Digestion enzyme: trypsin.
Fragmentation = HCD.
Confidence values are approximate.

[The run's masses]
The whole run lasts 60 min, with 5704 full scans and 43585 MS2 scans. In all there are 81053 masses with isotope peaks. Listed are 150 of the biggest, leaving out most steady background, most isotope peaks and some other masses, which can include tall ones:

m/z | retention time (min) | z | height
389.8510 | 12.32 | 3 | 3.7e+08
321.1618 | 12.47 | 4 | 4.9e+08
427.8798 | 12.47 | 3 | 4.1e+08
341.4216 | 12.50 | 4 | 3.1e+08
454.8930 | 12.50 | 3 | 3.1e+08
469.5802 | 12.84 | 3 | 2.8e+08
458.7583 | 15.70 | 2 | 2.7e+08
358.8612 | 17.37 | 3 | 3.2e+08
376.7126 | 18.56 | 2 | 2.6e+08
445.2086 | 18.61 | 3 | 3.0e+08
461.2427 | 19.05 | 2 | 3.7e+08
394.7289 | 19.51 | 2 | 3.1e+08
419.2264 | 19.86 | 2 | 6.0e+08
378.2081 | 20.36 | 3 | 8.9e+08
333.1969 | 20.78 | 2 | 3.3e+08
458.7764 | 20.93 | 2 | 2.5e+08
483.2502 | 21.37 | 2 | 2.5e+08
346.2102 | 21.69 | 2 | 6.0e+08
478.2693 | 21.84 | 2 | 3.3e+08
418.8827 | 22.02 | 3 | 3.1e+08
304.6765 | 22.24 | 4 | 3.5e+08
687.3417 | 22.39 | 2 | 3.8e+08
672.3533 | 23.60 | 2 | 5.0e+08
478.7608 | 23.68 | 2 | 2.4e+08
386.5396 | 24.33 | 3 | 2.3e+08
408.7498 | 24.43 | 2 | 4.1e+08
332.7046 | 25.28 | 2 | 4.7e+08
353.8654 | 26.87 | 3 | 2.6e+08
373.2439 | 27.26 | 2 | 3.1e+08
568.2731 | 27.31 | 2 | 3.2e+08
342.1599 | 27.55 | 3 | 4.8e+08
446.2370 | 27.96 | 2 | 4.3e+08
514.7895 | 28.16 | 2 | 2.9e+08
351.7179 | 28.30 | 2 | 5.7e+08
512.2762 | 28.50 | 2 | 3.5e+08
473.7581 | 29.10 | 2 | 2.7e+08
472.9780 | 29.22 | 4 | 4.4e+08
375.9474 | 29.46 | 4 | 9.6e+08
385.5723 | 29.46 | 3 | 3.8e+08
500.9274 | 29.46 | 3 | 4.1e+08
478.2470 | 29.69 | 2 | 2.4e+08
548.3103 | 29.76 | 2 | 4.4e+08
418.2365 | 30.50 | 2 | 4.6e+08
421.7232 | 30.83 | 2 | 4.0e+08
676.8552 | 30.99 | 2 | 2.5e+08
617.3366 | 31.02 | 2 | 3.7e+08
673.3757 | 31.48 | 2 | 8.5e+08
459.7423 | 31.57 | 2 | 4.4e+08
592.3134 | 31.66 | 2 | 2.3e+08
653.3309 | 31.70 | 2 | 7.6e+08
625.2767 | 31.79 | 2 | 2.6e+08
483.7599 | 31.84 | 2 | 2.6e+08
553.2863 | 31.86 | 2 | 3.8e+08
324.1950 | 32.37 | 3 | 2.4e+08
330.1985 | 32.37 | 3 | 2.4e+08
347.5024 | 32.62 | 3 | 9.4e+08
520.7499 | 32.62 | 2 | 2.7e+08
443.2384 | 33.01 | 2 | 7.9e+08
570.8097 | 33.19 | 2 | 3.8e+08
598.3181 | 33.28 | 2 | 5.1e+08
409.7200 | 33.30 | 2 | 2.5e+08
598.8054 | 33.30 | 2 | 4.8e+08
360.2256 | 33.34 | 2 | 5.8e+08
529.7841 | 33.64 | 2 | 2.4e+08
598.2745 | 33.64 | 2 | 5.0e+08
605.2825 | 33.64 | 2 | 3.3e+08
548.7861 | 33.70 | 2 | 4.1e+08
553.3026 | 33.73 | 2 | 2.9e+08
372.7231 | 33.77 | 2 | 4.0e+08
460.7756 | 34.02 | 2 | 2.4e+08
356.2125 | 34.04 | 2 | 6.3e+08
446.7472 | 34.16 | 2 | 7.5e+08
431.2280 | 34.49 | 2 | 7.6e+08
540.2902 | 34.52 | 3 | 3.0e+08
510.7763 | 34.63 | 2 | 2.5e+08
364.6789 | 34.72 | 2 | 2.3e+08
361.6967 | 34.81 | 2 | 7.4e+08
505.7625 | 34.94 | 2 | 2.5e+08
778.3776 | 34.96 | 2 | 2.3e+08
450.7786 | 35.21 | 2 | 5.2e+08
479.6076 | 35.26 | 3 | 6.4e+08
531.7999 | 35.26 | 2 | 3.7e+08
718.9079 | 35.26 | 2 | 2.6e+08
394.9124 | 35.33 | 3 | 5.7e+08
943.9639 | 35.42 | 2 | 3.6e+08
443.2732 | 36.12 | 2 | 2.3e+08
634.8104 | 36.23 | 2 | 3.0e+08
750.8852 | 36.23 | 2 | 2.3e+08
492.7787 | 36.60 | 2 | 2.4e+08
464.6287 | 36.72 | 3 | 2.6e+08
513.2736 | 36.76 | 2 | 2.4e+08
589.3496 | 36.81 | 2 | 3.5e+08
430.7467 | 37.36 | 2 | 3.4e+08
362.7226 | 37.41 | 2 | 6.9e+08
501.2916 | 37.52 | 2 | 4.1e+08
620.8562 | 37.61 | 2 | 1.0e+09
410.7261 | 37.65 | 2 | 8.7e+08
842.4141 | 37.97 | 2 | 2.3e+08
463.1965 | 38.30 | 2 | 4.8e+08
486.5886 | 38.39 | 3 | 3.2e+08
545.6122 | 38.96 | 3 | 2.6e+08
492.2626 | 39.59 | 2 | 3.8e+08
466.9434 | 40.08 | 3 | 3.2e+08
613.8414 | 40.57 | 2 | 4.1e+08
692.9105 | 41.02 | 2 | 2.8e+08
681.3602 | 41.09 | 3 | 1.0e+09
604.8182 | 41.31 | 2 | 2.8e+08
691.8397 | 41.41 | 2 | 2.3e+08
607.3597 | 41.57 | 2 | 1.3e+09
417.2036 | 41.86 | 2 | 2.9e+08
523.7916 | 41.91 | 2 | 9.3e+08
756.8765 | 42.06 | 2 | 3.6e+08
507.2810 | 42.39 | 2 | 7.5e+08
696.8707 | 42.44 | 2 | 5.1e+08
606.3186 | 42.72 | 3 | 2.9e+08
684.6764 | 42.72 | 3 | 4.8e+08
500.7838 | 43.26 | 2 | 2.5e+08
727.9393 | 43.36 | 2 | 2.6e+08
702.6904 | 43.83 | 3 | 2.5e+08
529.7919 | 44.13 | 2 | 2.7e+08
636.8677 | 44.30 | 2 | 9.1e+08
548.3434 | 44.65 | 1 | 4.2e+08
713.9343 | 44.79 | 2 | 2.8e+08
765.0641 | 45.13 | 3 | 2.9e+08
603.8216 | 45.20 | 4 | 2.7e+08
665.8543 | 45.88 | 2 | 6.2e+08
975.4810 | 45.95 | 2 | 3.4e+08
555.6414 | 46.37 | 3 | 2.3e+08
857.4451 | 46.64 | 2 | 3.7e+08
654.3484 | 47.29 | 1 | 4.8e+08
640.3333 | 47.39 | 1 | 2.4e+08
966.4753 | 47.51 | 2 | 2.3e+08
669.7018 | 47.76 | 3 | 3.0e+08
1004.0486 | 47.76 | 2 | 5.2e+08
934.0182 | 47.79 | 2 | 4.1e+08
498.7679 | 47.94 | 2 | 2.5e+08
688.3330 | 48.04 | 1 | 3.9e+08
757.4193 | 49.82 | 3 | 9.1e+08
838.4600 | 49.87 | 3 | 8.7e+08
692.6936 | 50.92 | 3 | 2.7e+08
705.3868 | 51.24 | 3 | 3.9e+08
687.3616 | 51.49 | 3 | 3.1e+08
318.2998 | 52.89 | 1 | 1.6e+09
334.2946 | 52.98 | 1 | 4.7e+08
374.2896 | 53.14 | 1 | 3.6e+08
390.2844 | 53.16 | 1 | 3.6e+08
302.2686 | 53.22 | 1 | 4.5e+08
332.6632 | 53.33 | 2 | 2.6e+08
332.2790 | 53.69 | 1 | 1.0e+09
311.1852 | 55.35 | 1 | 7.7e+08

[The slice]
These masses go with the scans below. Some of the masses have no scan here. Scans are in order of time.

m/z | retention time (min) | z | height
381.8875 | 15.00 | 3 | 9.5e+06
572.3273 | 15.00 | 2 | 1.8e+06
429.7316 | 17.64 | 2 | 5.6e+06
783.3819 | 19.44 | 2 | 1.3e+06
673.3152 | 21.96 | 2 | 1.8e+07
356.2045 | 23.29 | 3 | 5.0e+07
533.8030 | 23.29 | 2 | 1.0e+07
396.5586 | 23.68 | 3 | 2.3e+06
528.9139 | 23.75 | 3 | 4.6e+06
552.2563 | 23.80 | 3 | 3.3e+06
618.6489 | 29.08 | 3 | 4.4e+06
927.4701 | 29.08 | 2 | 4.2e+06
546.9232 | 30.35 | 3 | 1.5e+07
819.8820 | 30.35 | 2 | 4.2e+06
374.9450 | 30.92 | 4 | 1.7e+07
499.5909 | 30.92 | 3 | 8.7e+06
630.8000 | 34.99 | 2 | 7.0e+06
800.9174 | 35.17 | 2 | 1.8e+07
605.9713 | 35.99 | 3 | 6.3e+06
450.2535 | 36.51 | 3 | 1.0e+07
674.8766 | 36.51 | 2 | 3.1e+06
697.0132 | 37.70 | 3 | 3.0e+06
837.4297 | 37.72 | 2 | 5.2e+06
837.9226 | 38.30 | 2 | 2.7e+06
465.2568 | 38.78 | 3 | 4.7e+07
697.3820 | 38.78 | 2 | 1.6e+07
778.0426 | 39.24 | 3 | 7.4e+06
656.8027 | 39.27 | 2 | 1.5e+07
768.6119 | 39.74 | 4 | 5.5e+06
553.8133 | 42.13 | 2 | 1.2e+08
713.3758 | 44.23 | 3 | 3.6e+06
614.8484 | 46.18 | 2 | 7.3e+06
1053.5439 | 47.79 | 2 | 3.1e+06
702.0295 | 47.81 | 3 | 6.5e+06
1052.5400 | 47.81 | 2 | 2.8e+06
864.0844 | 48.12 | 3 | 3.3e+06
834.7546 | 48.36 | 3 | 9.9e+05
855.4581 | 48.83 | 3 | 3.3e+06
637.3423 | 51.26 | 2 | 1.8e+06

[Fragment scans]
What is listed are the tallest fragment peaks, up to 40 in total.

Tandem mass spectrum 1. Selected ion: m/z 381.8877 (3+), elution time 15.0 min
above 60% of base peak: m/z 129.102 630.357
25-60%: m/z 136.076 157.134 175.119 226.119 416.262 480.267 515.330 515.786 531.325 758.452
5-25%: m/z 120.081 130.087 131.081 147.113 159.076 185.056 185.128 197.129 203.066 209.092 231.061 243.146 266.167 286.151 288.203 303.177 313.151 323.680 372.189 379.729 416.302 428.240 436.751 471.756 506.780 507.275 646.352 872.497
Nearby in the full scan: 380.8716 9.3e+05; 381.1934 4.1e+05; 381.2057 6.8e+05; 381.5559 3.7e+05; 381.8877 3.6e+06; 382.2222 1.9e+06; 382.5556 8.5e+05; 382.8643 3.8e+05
Rank 1: IASNKDVLQR [0.99]
Ion assignments:
- 131.081: int AS-CO
- 157.134: a2
- 159.076: int AS
- 175.119: y1
- 185.128: b2
- 243.146: int NK
- 286.151: y2-NH3
- 303.177: y2
- 379.729: y6++
- 416.262: y3
- 428.240: y7-NH3++
- 436.751: y7++
- 471.756: y8-NH3++
- 480.267: y8++
- 506.780: y9-H2O++
- 507.275: y9-NH3++
- 515.330: y4
- 515.786: y9++
- 630.357: y5
- 758.452: y6
- 872.497: y7

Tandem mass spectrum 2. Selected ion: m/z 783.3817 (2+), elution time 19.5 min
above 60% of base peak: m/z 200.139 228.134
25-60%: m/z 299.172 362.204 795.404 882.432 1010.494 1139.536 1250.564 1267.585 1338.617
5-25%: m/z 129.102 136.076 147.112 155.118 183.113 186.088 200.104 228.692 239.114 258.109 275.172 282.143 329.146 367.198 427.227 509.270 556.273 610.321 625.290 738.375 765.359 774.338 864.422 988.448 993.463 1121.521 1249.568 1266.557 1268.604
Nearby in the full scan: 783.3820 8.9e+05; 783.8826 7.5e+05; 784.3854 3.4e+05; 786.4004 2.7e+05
Rank 1: NLAQEQSGQTFSQK [0.99]
Ion assignments:
- 129.102: y1-H2O
- 147.112: y1
- 186.088: int GQ
- 200.104: int AQ
- 200.139: a2
- 228.134: b2
- 258.109: int QE
- 275.172: y2
- 282.143: b3-NH3
- 299.172: b3
- 329.146: int AQE
- 362.204: y3
- 427.227: b4
- 509.270: y4
- 556.273: b5
- 610.321: y5
- 625.290: y11-H2O++
- 738.375: y6
- 795.404: y7
- 864.422: y8-H2O
- 882.432: y8
- 993.463: y9-NH3
- 1010.494: y9
- 1121.521: y10-H2O
- 1139.536: y10
- 1249.568: y11-H2O
- 1250.564: y11-NH3
- 1267.585: y11
- 1338.617: y12

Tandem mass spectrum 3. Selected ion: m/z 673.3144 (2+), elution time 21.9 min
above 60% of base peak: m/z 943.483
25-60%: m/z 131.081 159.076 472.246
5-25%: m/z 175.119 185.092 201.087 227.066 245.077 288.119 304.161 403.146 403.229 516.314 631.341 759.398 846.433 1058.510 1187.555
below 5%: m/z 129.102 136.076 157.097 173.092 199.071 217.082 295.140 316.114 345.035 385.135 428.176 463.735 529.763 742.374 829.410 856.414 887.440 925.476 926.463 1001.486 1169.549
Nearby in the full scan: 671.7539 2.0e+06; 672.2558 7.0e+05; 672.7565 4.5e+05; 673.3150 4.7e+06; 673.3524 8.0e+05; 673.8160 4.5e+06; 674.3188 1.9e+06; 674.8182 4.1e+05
Rank 1: SAEDPSQDIVER [0.99]
Ion assignments:
- 131.081: a2
- 157.097: int PS-CO
- 159.076: b2
- 173.092: int AE-CO
- 175.119: y1
- 185.092: int PS
- 201.087: int AE
- 217.082: int ED-CO
- 227.066: int ED-H2O
- 245.077: int ED
- 288.119: b3
- 304.161: y2
- 316.114: int AED
- 385.135: b4-H2O
- 403.146: b4
- 403.229: y3
- 428.176: int DPSQ
- 463.735: y8-NH3++
- 472.246: y8++
- 516.314: y4
- 529.763: y9++
- 631.341: y5
- 742.374: y6-NH3
- 759.398: y6
- 829.410: y7-NH3
- 846.433: y7
- 925.476: y8-H2O
- 926.463: y8-NH3
- 943.483: y8
- 1058.510: y9
- 1169.549: y10-H2O
- 1187.555: y10

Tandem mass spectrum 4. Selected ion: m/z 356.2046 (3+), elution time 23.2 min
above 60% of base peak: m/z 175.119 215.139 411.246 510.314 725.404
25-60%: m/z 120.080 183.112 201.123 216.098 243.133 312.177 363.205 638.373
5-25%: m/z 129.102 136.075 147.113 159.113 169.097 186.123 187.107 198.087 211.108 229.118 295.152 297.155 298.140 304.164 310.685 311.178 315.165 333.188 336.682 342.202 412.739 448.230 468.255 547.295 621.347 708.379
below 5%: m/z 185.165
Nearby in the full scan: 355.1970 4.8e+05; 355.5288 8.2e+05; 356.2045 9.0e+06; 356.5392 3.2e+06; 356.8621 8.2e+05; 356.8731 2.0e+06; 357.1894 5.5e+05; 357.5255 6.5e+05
Rank 1: LEVSQVVHR [0.99]
Ion assignments:
- 159.113: int VS-CO
- 169.097: int VS-H2O
- 175.119: y1
- 187.107: int VS
- 198.087: int SQ-H2O
- 201.123: int EV-CO
- 211.108: int EV-H2O
- 215.139: a2
- 216.098: int SQ
- 229.118: int EV
- 243.133: b2
- 295.152: y2-NH3
- 297.155: int VSQ-H2O
- 311.178: y5-NH3++
- 312.177: y2
- 315.165: int VSQ
- 342.202: b3
- 363.205: y6++
- 411.246: y3
- 412.739: y7++
- 468.255: y8-H2O++
- 510.314: y4
- 621.347: y5-NH3
- 638.373: y5
- 708.379: y6-NH3
- 725.404: y6

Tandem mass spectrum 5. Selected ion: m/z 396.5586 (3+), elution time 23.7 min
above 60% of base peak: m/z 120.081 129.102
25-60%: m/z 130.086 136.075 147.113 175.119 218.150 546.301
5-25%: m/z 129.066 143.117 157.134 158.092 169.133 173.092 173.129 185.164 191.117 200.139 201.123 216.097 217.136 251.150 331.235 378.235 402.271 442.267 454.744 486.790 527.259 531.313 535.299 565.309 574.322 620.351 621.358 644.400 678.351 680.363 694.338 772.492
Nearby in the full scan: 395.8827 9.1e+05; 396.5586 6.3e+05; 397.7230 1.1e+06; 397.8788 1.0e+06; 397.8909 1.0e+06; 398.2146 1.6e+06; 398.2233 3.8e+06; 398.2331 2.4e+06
Rank 1: TNAEKLEALAK [0.99]
Ion assignments:
- 129.102: y1-H2O
- 130.086: y1-NH3
- 147.113: y1
- 200.139: y2-H2O
- 201.123: y2-NH3
- 216.097: b2
- 218.150: y2
- 331.235: y3
- 378.235: y7-NH3++
- 402.271: y4
- 442.267: y8-H2O++
- 486.790: y9++
- 531.313: y5
- 535.299: y10-NH3++
- 644.400: y6
- 772.492: y7

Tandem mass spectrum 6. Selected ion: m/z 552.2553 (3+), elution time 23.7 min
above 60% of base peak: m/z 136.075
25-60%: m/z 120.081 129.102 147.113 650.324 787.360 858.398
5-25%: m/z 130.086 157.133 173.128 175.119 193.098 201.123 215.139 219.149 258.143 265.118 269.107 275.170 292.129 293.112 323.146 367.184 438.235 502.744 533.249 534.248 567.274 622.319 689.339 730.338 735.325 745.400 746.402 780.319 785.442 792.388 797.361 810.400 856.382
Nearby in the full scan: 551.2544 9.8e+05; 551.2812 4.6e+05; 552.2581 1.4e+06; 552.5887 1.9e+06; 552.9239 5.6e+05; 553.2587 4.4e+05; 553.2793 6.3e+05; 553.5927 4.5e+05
Rank 1: ANHIDVM(ox)AGYEYQK [0.99]
Ion assignments:
- 129.102: y1-H2O
- 130.086: y1-NH3
- 136.075: imm. Y
- 147.113: y1
- 258.143: y2-NH3
- 265.118: int YE-CO
- 275.170: y2
- 292.129: int YQ
- 293.112: int YE
- 323.146: b3
- 438.235: y3
- 533.249: b5-H2O
- 567.274: y4
- 650.324: b6
- 730.338: y5
- 787.360: y6
- 797.361: b7
- 858.398: y7

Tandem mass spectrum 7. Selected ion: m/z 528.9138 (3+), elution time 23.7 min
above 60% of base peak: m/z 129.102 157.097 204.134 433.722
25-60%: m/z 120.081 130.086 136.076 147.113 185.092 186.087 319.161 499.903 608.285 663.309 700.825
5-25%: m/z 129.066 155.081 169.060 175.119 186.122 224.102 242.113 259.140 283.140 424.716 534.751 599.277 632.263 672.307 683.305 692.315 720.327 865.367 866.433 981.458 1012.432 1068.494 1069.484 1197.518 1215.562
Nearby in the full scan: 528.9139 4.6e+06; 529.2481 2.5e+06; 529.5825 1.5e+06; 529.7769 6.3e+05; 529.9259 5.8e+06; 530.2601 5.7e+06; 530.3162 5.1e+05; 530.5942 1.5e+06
Rank 1: SPQPVC(cam)SPAGSDGTPK [0.90]
Ion assignments:
- 129.102: y1-H2O
- 130.086: y1-NH3
- 147.113: y1
- 157.097: a2
- 185.092: b2
- 499.903: y15+++
- 692.315: y14-NH3++
- 700.825: y14++
- 981.458: b10
- 1068.494: b11

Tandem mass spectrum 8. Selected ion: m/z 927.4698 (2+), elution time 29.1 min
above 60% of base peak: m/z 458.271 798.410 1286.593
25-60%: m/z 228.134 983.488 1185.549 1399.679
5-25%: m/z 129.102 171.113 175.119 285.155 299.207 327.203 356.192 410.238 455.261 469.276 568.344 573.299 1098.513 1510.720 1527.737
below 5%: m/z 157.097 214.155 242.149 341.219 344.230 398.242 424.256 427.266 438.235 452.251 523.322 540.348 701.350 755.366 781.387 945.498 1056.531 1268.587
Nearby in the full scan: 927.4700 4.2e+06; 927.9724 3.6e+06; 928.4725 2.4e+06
Rank 1: VAGVQITSDGQPGADPSVR [0.99]
Ion assignments:
- 129.102: int GV-CO
- 157.097: int GV
- 171.113: b2
- 175.119: y1
- 214.155: int QI-CO
- 228.134: b3
- 242.149: int QI
- 285.155: int GVQ
- 299.207: a4
- 327.203: b4
- 341.219: int VQI
- 356.192: int AGVQ
- 398.242: int GVQI
- 427.266: a5
- 438.235: b5-NH3
- 455.261: b5
- 458.271: y4
- 540.348: a6
- 568.344: b6
- 573.299: y5
- 701.350: y7
- 755.366: y15-H2O++
- 781.387: y8-NH3
- 798.410: y8
- 983.488: y10
- 1056.531: b11
- 1098.513: y11
- 1185.549: y12
- 1268.587: y13-H2O
- 1286.593: y13
- 1399.679: y14
- 1510.720: y15-NH3
- 1527.737: y15

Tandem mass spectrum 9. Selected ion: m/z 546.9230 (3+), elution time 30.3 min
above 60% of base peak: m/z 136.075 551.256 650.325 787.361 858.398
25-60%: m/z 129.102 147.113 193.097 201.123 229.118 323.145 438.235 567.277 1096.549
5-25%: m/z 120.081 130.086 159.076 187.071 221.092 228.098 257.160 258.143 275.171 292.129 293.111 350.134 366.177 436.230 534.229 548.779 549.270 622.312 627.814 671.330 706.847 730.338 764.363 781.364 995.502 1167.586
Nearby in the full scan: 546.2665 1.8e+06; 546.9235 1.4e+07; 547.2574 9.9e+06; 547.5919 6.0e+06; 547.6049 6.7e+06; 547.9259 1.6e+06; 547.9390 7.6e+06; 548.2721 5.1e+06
Relative to scan 6, the neutral mass is about 16.00 Da lighter. Recurring here: that scan's b6, y1, y2, y3, y4, y5, y6 and y7. Shifted by that mass: scan 6's b7 to 781.364.
Rank 1: ANHIDVMAGYEYQK [0.99]
Ion assignments:
- 129.102: y1-H2O
- 130.086: y1-NH3
- 136.075: imm. Y
- 147.113: y1
- 193.097: int GY-CO
- 201.123: int ID-CO
- 221.092: int GY
- 229.118: int ID
- 257.160: y2-H2O
- 258.143: y2-NH3
- 275.171: y2
- 292.129: int YQ
- 293.111: int YE
- 323.145: b3
- 350.134: int GYE
- 366.177: int HID
- 436.230: b4
- 438.235: y3
- 534.229: b5-NH3
- 549.270: y4-H2O
- 551.256: b5
- 567.277: y4
- 650.325: b6
- 730.338: y5
- 781.364: b7
- 787.361: y6
- 858.398: y7

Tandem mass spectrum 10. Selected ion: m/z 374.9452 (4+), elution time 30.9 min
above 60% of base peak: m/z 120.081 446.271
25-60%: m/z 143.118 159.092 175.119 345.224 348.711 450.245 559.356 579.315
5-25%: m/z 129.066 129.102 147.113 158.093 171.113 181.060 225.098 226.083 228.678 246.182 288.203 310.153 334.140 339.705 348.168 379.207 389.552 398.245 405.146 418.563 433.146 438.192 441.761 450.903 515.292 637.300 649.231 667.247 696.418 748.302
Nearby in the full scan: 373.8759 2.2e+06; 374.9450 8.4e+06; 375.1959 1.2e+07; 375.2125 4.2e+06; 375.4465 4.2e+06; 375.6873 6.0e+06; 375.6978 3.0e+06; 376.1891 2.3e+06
Rank 1: ENSHFSVHITGLR [0.99]
Ion assignments:
- 120.081: imm. F
- 143.118: int GL-CO
- 158.093: y1-NH3
- 171.113: int GL
- 175.119: y1
- 225.098: int SH
- 226.083: b2-H2O
- 288.203: y2
- 339.705: y6-H2O++
- 345.224: y3
- 348.711: y6++
- 389.552: y10+++
- 398.245: y7++
- 418.563: y11+++
- 441.761: y8++
- 446.271: y4
- 515.292: y9++
- 559.356: y5
- 696.418: y6

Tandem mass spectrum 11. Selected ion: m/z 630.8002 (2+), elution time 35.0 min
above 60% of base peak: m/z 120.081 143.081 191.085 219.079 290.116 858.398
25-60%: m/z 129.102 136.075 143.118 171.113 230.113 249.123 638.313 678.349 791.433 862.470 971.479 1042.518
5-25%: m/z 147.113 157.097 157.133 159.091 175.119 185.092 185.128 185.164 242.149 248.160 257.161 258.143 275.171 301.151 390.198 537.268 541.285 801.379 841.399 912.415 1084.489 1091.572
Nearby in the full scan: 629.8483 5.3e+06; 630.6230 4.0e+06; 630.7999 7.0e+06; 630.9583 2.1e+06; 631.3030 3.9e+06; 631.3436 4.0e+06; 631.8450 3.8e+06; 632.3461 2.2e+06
Rank 1: SMALGYTFDQK [0.99]
Ion assignments:
- 120.081: imm. F
- 129.102: y1-H2O
- 136.075: imm. Y
- 143.118: int LG-CO
- 147.113: y1
- 157.133: int AL-CO
- 171.113: int LG
- 185.128: int AL
- 191.085: a2
- 219.079: b2
- 242.149: int ALG
- 249.123: int TF
- 257.161: y2-H2O
- 258.143: y2-NH3
- 275.171: y2
- 290.116: b3
- 390.198: y3
- 537.268: y4
- 638.313: y5
- 801.379: y6
- 858.398: y7
- 971.479: y8
- 1042.518: y9

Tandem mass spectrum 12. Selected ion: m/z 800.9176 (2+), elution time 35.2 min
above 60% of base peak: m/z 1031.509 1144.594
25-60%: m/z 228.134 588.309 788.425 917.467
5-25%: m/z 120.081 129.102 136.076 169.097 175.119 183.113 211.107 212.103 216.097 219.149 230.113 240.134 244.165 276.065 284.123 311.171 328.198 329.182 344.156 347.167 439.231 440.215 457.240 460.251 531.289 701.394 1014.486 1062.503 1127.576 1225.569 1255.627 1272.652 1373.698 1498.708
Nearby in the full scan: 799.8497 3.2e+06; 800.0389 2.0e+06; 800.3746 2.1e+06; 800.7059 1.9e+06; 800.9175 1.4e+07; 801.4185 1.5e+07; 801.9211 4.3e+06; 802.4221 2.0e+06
Rank 1: LNTQLNESIGALGN(deam)R [0.98]
Ion assignments:
- 175.119: y1
- 211.107: b2-NH3
- 212.103: int TQ-H2O
- 216.097: int NT
- 228.134: b2
- 230.113: int TQ
- 311.171: b3-H2O
- 329.182: b3
- 344.156: int NTQ
- 347.167: y3
- 439.231: b4-H2O
- 440.215: b4-NH3
- 457.240: b4
- 460.251: y4
- 531.289: y5
- 588.309: y6
- 701.394: y7
- 788.425: y8
- 917.467: y9
- 1014.486: y10-NH3
- 1031.509: y10
- 1127.576: y11-NH3
- 1144.594: y11
- 1255.627: y12-NH3
- 1272.652: y12
- 1373.698: y13

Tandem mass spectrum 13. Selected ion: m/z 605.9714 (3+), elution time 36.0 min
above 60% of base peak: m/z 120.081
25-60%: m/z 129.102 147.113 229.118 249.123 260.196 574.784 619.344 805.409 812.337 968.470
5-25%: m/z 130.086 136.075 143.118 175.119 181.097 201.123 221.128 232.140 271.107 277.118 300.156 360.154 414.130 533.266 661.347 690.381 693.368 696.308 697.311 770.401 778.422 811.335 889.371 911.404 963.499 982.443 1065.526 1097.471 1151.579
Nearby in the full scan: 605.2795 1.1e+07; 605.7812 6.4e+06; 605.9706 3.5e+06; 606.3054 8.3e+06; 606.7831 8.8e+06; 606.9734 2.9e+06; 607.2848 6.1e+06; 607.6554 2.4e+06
Rank 1: FEAFGLSENKNQYLR [0.90]
Ion assignments:
- 120.081: imm. F
- 136.075: imm. Y
- 175.119: y1
- 249.123: a2
- 277.118: b2
- 661.347: y11++
- 693.368: y5
- 770.401: y13++
- 1151.579: y9

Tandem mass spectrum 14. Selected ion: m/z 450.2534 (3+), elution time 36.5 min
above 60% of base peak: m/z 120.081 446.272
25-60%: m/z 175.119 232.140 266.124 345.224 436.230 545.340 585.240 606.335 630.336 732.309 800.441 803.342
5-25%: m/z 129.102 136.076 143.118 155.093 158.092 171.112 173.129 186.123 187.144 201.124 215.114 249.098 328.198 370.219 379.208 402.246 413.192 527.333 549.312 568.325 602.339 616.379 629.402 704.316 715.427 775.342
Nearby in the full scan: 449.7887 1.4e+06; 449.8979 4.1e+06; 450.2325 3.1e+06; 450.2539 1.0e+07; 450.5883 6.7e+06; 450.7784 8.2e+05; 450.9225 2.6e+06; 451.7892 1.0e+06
Rank 1: NVRPYLGLGFGR [0.99]
Ion assignments:
- 120.081: imm. F
- 136.076: imm. Y
- 143.118: int LG-CO
- 158.092: y1-NH3
- 171.112: int LG
- 175.119: y1
- 186.123: a2
- 215.114: y2-NH3
- 232.140: y2
- 370.219: b3
- 379.208: y3
- 436.230: y4
- 549.312: y5
- 568.325: y10++
- 602.339: a5
- 606.335: y6
- 630.336: b5
- 800.441: b7

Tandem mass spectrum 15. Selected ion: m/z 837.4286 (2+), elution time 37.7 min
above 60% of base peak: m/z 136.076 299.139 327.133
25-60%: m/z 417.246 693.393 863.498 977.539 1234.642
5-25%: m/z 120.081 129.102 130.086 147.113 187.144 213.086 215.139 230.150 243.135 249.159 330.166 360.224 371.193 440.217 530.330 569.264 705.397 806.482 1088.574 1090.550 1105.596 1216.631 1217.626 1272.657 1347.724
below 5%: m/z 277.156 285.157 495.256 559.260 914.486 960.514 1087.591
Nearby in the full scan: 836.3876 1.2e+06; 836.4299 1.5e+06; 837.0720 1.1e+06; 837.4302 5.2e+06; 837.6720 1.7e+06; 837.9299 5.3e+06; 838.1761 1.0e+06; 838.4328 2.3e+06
Rank 1: YYIEQNGLYLGGGVK [0.99]
Ion assignments:
- 129.102: y1-H2O
- 130.086: y1-NH3
- 136.076: imm. Y
- 147.113: y1
- 215.139: int IE-CO
- 243.135: int IE
- 249.159: int YI-CO
- 277.156: int YI
- 285.157: int NGL
- 299.139: a2
- 327.133: b2
- 360.224: y4
- 371.193: int IEQ
- 417.246: y5
- 440.217: b3
- 530.330: y6
- 569.264: b4
- 693.393: y7
- 806.482: y8
- 863.498: y9
- 960.514: y10-NH3
- 977.539: y10
- 1088.574: y11-NH3
- 1105.596: y11
- 1216.631: y12-H2O
- 1217.626: y12-NH3
- 1234.642: y12
- 1347.724: y13

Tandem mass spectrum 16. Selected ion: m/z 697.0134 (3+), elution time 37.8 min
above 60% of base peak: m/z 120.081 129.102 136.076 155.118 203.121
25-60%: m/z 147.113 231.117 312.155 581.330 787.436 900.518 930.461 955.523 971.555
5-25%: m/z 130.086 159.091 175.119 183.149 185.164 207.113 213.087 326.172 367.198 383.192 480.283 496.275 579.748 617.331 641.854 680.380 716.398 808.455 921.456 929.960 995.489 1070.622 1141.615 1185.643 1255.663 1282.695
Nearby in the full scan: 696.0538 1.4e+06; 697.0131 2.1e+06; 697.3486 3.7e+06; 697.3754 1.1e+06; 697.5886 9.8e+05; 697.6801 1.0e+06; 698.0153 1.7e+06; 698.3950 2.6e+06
Rank 1: VMDGTDSKNSVFQVTLGYK [0.99]
Ion assignments:
- 120.081: imm. F
- 129.102: y1-H2O
- 130.086: y1-NH3
- 136.076: imm. Y
- 147.113: y1
- 203.121: a2
- 231.117: b2
- 367.198: y3
- 480.283: y4
- 581.330: y5
- 808.455: y7
- 921.456: y17-NH3++
- 929.960: y17++
- 930.461: y17++ M+1
- 955.523: y8
- 995.489: y18++
- 1141.615: y10
- 1255.663: y11

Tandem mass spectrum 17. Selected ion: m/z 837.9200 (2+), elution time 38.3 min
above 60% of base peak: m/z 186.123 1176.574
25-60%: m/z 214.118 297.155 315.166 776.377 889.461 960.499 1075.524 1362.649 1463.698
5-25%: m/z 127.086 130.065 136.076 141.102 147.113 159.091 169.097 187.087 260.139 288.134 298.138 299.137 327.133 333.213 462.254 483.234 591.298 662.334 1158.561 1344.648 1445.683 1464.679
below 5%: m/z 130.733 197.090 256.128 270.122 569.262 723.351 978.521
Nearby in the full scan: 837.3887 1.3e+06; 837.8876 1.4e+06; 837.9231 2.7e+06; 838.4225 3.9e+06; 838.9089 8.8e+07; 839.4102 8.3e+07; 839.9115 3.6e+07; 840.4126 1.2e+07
Rank 1: not identified

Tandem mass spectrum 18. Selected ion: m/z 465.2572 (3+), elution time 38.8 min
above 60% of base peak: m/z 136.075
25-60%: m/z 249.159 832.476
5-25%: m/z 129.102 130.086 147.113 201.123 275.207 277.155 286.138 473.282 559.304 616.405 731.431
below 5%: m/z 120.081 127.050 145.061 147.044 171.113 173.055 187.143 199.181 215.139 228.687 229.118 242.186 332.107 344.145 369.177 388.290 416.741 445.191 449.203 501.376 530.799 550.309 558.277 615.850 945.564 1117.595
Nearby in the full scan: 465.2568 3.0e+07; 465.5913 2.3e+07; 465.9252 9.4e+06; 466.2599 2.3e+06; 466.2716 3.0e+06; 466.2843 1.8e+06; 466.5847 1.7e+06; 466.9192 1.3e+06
Rank 1: YLGDLTDDLLKK [0.99]
Ion assignments:
- 129.102: y1-H2O
- 130.086: y1-NH3
- 136.075: imm. Y
- 145.061: int GD-CO
- 147.113: y1
- 171.113: int LG
- 173.055: int GD
- 187.143: int LT-CO
- 201.123: int DL-CO
- 215.139: int LT
- 229.118: int DL
- 242.186: int LK
- 249.159: a2
- 275.207: y2
- 277.155: b2
- 286.138: int LGD
- 332.107: int TDD
- 344.145: int DDL
- 388.290: y3
- 416.741: y7++
- 445.191: int DLTD
- 449.203: b4
- 473.282: y8++
- 501.376: y4
- 530.799: y9++
- 550.309: y10-H2O++
- 559.304: y10++
- 615.850: y11++
- 616.405: y5
- 731.431: y6
- 832.476: y7
- 945.564: y8
- 1117.595: y10

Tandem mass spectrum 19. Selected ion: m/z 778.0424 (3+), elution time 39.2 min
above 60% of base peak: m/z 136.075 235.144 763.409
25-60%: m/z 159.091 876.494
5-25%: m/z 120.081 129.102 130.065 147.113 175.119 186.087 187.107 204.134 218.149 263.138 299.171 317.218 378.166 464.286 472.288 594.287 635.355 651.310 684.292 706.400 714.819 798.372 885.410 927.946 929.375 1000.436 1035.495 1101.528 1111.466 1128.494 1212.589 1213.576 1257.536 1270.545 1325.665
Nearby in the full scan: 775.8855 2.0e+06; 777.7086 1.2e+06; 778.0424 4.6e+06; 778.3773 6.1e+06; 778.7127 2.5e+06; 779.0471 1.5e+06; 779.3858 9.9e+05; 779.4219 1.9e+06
Rank 1: MPDDREANLGGGGWLGAYPTVR [0.90]
Ion assignments:
- 136.075: imm. Y
- 159.091: imm. W
- 175.119: y1
- 186.087: int AN
- 299.171: int ANL
- 472.288: y4
- 635.355: y5
- 684.292: int PDDREA
- 763.409: y7
- 876.494: y8
- 929.375: b8
- 1270.545: b13

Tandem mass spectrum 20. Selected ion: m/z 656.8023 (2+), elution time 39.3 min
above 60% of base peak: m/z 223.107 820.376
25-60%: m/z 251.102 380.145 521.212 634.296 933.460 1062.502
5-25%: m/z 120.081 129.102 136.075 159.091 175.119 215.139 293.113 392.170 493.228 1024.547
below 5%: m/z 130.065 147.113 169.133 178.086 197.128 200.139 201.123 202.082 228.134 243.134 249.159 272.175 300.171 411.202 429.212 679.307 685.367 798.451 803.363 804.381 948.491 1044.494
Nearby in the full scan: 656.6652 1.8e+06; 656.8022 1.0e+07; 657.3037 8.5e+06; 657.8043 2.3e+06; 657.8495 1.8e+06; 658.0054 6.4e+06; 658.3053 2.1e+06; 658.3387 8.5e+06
Rank 1: SYELWLEGC(cam)R [0.99]
Ion assignments:
- 136.075: imm. Y
- 159.091: imm. W
- 175.119: y1
- 215.139: int EL-CO
- 223.107: a2
- 243.134: int EL
- 251.102: b2
- 272.175: int LW-CO
- 293.113: int YE
- 300.171: int LW
- 380.145: b3
- 392.170: y3
- 411.202: int ELW-H2O
- 429.212: int ELW
- 493.228: b4
- 521.212: y4
- 634.296: y5
- 679.307: b5
- 820.376: y6
- 933.460: y7
- 1044.494: y8-H2O
- 1062.502: y8

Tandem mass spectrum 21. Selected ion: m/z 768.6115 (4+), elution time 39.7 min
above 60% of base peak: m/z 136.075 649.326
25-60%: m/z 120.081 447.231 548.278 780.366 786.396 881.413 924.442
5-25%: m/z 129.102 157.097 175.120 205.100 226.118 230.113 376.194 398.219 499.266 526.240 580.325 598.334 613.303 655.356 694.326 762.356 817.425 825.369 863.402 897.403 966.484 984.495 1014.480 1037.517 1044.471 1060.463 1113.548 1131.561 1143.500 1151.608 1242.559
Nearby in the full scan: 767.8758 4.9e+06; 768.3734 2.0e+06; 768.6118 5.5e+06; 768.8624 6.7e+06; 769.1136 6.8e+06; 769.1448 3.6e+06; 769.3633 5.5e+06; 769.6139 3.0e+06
Rank 1: LFHTVGMPTFPYKYESEYTMTTANSR [0.99]
Ion assignments:
- 120.081: imm. F
- 129.102: int VG-CO
- 136.075: imm. Y
- 157.097: int VG
- 175.120: y1
- 376.194: y3
- 398.219: b3
- 447.231: y4
- 499.266: b4
- 548.278: y5
- 580.325: b5-H2O
- 598.334: b5
- 649.326: y6
- 655.356: b6
- 762.356: y7-H2O
- 780.366: y7
- 786.396: b7
- 825.369: y21+++
- 863.402: y8-H2O
- 881.413: y8
- 966.484: b9-H2O
- 984.495: b9
- 1014.480: b17++
- 1044.471: y9
- 1113.548: b10-H2O
- 1131.561: b10

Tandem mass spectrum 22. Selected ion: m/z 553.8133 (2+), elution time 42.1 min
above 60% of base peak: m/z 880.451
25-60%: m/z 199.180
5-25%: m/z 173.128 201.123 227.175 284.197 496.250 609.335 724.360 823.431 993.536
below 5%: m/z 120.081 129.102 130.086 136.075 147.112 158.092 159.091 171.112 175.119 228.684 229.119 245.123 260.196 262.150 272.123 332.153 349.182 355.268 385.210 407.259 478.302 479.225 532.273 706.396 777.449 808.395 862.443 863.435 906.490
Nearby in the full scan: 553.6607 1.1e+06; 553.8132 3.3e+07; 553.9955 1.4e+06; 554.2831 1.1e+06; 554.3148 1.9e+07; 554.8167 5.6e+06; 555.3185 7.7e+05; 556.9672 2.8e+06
Rank 1: IIGVDLFSSR [0.99]
Ion assignments:
- 120.081: imm. F
- 158.092: y1-NH3
- 171.112: int IG
- 175.119: y1
- 199.180: a2
- 201.123: int DL-CO
- 227.175: b2
- 229.119: int DL
- 245.123: y2-NH3
- 262.150: y2
- 272.123: int GVD
- 284.197: b3
- 332.153: y3-NH3
- 349.182: y3
- 385.210: int IGVD
- 479.225: y4-NH3
- 496.250: y4
- 609.335: y5
- 724.360: y6
- 823.431: y7
- 862.443: y8-H2O
- 880.451: y8
- 993.536: y9

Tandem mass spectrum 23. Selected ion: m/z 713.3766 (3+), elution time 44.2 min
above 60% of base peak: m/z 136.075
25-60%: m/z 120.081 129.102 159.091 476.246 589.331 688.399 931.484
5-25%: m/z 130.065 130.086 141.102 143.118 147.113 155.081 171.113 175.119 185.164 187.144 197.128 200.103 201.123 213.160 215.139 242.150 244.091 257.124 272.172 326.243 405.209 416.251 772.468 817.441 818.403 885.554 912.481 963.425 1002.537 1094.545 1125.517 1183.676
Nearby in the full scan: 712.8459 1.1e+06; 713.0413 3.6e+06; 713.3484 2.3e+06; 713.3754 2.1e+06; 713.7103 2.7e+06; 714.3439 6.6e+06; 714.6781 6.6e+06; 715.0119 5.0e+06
Rank 1: AQGLTITTSGLYNEVLATER selected as M+1 [0.99]
Ion assignments:
- 136.075: imm. Y
- 143.118: int GL-CO
- 171.113: int GL
- 175.119: y1
- 185.164: int VL-CO
- 187.144: int LT-CO
- 197.128: int LT-H2O
- 200.103: b2
- 213.160: int VL
- 215.139: int LT
- 244.091: int NE
- 257.124: b3
- 405.209: y3
- 476.246: y4
- 589.331: y5
- 688.399: y6
- 817.441: y7
- 912.481: b10-H2O
- 931.484: y8
- 1094.545: y9

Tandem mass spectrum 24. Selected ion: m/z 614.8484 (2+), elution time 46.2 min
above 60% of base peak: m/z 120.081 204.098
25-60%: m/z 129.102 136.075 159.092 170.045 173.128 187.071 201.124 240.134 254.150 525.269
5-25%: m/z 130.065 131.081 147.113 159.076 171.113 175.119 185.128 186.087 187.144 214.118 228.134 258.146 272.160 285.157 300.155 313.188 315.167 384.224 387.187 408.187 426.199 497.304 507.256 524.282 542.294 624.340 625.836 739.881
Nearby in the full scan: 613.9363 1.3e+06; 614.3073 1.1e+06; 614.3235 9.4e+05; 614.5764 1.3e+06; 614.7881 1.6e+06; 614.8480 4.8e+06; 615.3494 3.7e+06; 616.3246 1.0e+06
Rank 1: GTVANVVLASLNA [0.80] / another sequence or form [0.20]
Ion assignments:
- 131.081: a2
- 159.076: b2
- 186.087: y2-H2O
- 187.071: y2-NH3
- 204.098: y2
- 240.134: b3-H2O
- 254.150: int TVA-H2O
- 258.146: b3
- 272.160: int TVA
- 285.157: int VAN
- 300.155: y3-NH3
- 313.188: int NVV
- 315.167: int SLN
- 384.224: int VANV
- 387.187: y4-NH3
- 426.199: b5-NH3
- 524.282: b6-H2O
- 525.269: b6-NH3
- 542.294: b6
- 624.340: b7-NH3

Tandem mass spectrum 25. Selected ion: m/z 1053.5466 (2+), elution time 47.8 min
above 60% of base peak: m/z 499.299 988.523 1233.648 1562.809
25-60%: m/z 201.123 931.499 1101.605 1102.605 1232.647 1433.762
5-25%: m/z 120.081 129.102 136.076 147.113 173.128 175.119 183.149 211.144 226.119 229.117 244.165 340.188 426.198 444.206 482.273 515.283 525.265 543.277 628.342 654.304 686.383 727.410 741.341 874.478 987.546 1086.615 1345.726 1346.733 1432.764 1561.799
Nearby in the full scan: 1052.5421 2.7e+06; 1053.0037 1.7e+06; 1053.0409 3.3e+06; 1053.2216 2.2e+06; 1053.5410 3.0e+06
Rank 1: SLADGVESIMLGGFVEPQVR selected as M+2 [0.99]
Ion assignments:
- 120.081: imm. F
- 173.128: a2
- 175.119: y1
- 201.123: b2
- 226.119: int PQ
- 229.117: int VE
- 244.165: a3
- 426.198: b5-H2O
- 444.206: b5
- 482.273: y4-NH3
- 499.299: y4
- 515.283: a6
- 525.265: b6-H2O
- 543.277: b6
- 628.342: y5
- 654.304: b7-H2O
- 727.410: y6
- 741.341: b8-H2O
- 874.478: y7
- 931.499: y8
- 988.523: y9
- 1101.605: y10
- 1102.605: y10 M+1
- 1232.647: y11
- 1233.648: y11 M+1
- 1345.726: y12
- 1346.733: y12 M+1
- 1432.764: y13
- 1433.762: y13 M+1
- 1561.799: y14
- 1562.809: y14 M+1

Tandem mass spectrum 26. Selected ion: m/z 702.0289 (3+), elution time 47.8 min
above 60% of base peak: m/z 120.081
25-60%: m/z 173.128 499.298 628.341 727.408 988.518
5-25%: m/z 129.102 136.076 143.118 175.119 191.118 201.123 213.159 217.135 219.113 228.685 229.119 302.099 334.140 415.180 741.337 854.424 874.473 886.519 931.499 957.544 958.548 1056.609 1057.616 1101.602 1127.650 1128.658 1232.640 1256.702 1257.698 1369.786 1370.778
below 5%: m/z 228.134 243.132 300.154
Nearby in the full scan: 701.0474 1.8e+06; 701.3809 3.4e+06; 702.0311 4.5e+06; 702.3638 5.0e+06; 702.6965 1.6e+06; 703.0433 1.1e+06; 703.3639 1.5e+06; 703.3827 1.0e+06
Rank 1: SLADGVESIMLGGFVEPQVR [0.99]
Ion assignments:
- 120.081: imm. F
- 173.128: a2
- 175.119: y1
- 201.123: b2
- 228.134: int QV
- 229.119: int VE
- 300.154: int LAD
- 499.298: y4
- 628.341: y5
- 727.408: y6
- 741.337: b8-H2O
- 854.424: b9-H2O
- 874.473: y7
- 931.499: y8
- 988.518: y9
- 1101.602: y10
- 1232.640: y11

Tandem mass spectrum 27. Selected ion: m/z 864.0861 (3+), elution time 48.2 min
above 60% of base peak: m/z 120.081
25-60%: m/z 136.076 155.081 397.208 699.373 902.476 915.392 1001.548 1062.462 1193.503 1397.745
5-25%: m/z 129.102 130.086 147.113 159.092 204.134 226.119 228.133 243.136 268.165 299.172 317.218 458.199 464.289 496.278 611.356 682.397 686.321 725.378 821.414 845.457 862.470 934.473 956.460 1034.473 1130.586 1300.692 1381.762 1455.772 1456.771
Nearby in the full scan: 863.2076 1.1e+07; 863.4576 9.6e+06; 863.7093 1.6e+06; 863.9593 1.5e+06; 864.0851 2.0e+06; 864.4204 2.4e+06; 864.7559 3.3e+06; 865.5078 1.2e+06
Rank 1: LAHSGGYNDFMPGLEVGYAFFLGK [0.99]
Ion assignments:
- 120.081: imm. F
- 129.102: y1-H2O
- 130.086: y1-NH3
- 136.076: imm. Y
- 147.113: y1
- 155.081: int PG
- 204.134: y2
- 243.136: int LE
- 268.165: int PGL
- 317.218: y3
- 397.208: int PGLE
- 458.199: b9++
- 464.289: y4
- 496.278: int PGLEV
- 611.356: y5
- 682.397: y6
- 686.321: b7
- 699.373: y13++
- 845.457: y7
- 902.476: y8
- 915.392: b9
- 1001.548: y9
- 1034.473: a10
- 1062.462: b10
- 1130.586: y10
- 1193.503: b11
- 1300.692: y12
- 1397.745: y13

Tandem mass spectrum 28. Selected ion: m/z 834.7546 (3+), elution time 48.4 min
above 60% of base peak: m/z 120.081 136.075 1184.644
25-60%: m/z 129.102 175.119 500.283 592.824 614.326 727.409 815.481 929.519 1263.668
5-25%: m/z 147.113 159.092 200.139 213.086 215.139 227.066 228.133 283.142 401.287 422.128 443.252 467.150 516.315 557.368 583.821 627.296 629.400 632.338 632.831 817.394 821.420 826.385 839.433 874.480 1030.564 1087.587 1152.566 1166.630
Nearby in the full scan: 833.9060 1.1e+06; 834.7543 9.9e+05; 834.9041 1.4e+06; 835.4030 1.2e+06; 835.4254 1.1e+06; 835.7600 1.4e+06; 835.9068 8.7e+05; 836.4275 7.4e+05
Rank 1: VGSLFTYAPDLSVDYFLNPANAK [0.90]
Ion assignments:
- 120.081: imm. F
- 129.102: a2
- 136.075: imm. Y
- 147.113: y1
- 200.139: y2-H2O
- 283.142: int NPA
- 500.283: y5
- 614.326: y6
- 627.296: int PDLSVD
- 727.409: y7
- 821.420: b8-H2O
- 839.433: b8
- 874.480: y8
- 1152.566: y10

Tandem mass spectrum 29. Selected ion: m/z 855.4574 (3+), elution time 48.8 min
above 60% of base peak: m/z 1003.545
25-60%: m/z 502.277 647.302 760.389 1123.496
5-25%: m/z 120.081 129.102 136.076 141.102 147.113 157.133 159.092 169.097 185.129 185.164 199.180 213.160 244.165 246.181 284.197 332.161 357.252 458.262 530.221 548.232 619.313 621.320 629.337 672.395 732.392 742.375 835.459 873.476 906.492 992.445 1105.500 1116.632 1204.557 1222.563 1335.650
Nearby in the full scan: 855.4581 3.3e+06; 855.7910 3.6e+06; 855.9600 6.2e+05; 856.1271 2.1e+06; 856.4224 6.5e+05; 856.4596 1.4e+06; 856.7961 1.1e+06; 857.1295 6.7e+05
Rank 1: IVMDGLTYDDVLLIPAYSEVLPK [0.99]
Ion assignments:
- 129.102: y1-H2O
- 136.076: imm. Y
- 141.102: int PA-CO
- 147.113: y1
- 169.097: int PA
- 185.164: a2
- 213.160: b2
- 244.165: y2
- 332.161: int PAY
- 357.252: y3
- 502.277: y9++
- 548.232: int PAYSE
- 629.337: b6
- 647.302: int PAYSEV
- 672.395: y6
- 835.459: y7
- 906.492: y8
- 1003.545: y9
- 1116.632: y10
- 1123.496: b10
- 1204.557: b11-H2O
- 1222.563: b11
- 1335.650: b12

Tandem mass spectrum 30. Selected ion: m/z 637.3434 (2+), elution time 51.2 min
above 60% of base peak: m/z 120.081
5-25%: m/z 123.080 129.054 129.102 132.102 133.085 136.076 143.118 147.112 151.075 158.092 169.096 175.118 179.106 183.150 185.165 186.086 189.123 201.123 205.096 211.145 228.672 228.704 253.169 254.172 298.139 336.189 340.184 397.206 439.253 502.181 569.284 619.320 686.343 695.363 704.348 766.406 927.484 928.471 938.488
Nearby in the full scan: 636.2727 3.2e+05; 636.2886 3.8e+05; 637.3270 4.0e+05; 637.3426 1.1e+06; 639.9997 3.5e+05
Rank 1: ATPAEVLANAFGL [0.65] / another sequence or form [0.35]
Ion assignments:
- 120.081: imm. F
- 132.102: y1
- 189.123: y2
- 298.139: int PAE
- 336.189: y3
- 397.206: int PAEV
- 569.284: b6
- 938.488: b10

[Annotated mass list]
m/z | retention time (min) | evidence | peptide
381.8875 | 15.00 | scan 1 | IASNKDVLQR
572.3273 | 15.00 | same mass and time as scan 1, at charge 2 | IASNKDVLQR
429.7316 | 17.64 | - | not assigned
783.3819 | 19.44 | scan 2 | NLAQEQSGQTFSQK
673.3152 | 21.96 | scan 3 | SAEDPSQDIVER
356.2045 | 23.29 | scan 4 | LEVSQVVHR
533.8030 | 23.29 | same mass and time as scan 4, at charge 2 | LEVSQVVHR
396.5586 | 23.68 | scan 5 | TNAEKLEALAK
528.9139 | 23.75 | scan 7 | SPQPVC(cam)SPAGSDGTPK
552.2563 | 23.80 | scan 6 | ANHIDVM(ox)AGYEYQK
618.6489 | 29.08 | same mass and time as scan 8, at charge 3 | VAGVQITSDGQPGADPSVR
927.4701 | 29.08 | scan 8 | VAGVQITSDGQPGADPSVR
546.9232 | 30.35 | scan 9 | ANHIDVMAGYEYQK
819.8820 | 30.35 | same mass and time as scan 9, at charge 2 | ANHIDVMAGYEYQK
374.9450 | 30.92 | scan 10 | ENSHFSVHITGLR
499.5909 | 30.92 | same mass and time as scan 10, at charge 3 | ENSHFSVHITGLR
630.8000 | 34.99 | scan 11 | SMALGYTFDQK
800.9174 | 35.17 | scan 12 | LNTQLNESIGALGN(deam)R
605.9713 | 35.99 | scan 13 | FEAFGLSENKNQYLR
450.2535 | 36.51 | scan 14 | NVRPYLGLGFGR
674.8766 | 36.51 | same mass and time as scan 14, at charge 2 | NVRPYLGLGFGR
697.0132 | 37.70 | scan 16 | VMDGTDSKNSVFQVTLGYK
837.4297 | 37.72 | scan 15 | YYIEQNGLYLGGGVK
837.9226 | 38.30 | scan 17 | not assigned
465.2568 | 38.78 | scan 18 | YLGDLTDDLLKK
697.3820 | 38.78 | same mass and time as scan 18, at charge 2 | YLGDLTDDLLKK
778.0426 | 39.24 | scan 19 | MPDDREANLGGGGWLGAYPTVR
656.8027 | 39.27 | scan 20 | SYELWLEGC(cam)R
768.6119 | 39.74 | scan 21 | LFHTVGMPTFPYKYESEYTMTTANSR
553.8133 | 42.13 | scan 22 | IIGVDLFSSR
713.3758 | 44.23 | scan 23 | AQGLTITTSGLYNEVLATER selected as M+1
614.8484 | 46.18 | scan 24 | GTVANVVLASLNA (uncertain)
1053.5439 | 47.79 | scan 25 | SLADGVESIMLGGFVEPQVR selected as M+2
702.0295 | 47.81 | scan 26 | SLADGVESIMLGGFVEPQVR
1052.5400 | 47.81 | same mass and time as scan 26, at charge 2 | SLADGVESIMLGGFVEPQVR
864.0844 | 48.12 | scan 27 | LAHSGGYNDFMPGLEVGYAFFLGK
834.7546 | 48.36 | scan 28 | VGSLFTYAPDLSVDYFLNPANAK
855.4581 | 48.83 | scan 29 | IVMDGLTYDDVLLIPAYSEVLPK
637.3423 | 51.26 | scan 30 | ATPAEVLANAFGL (uncertain)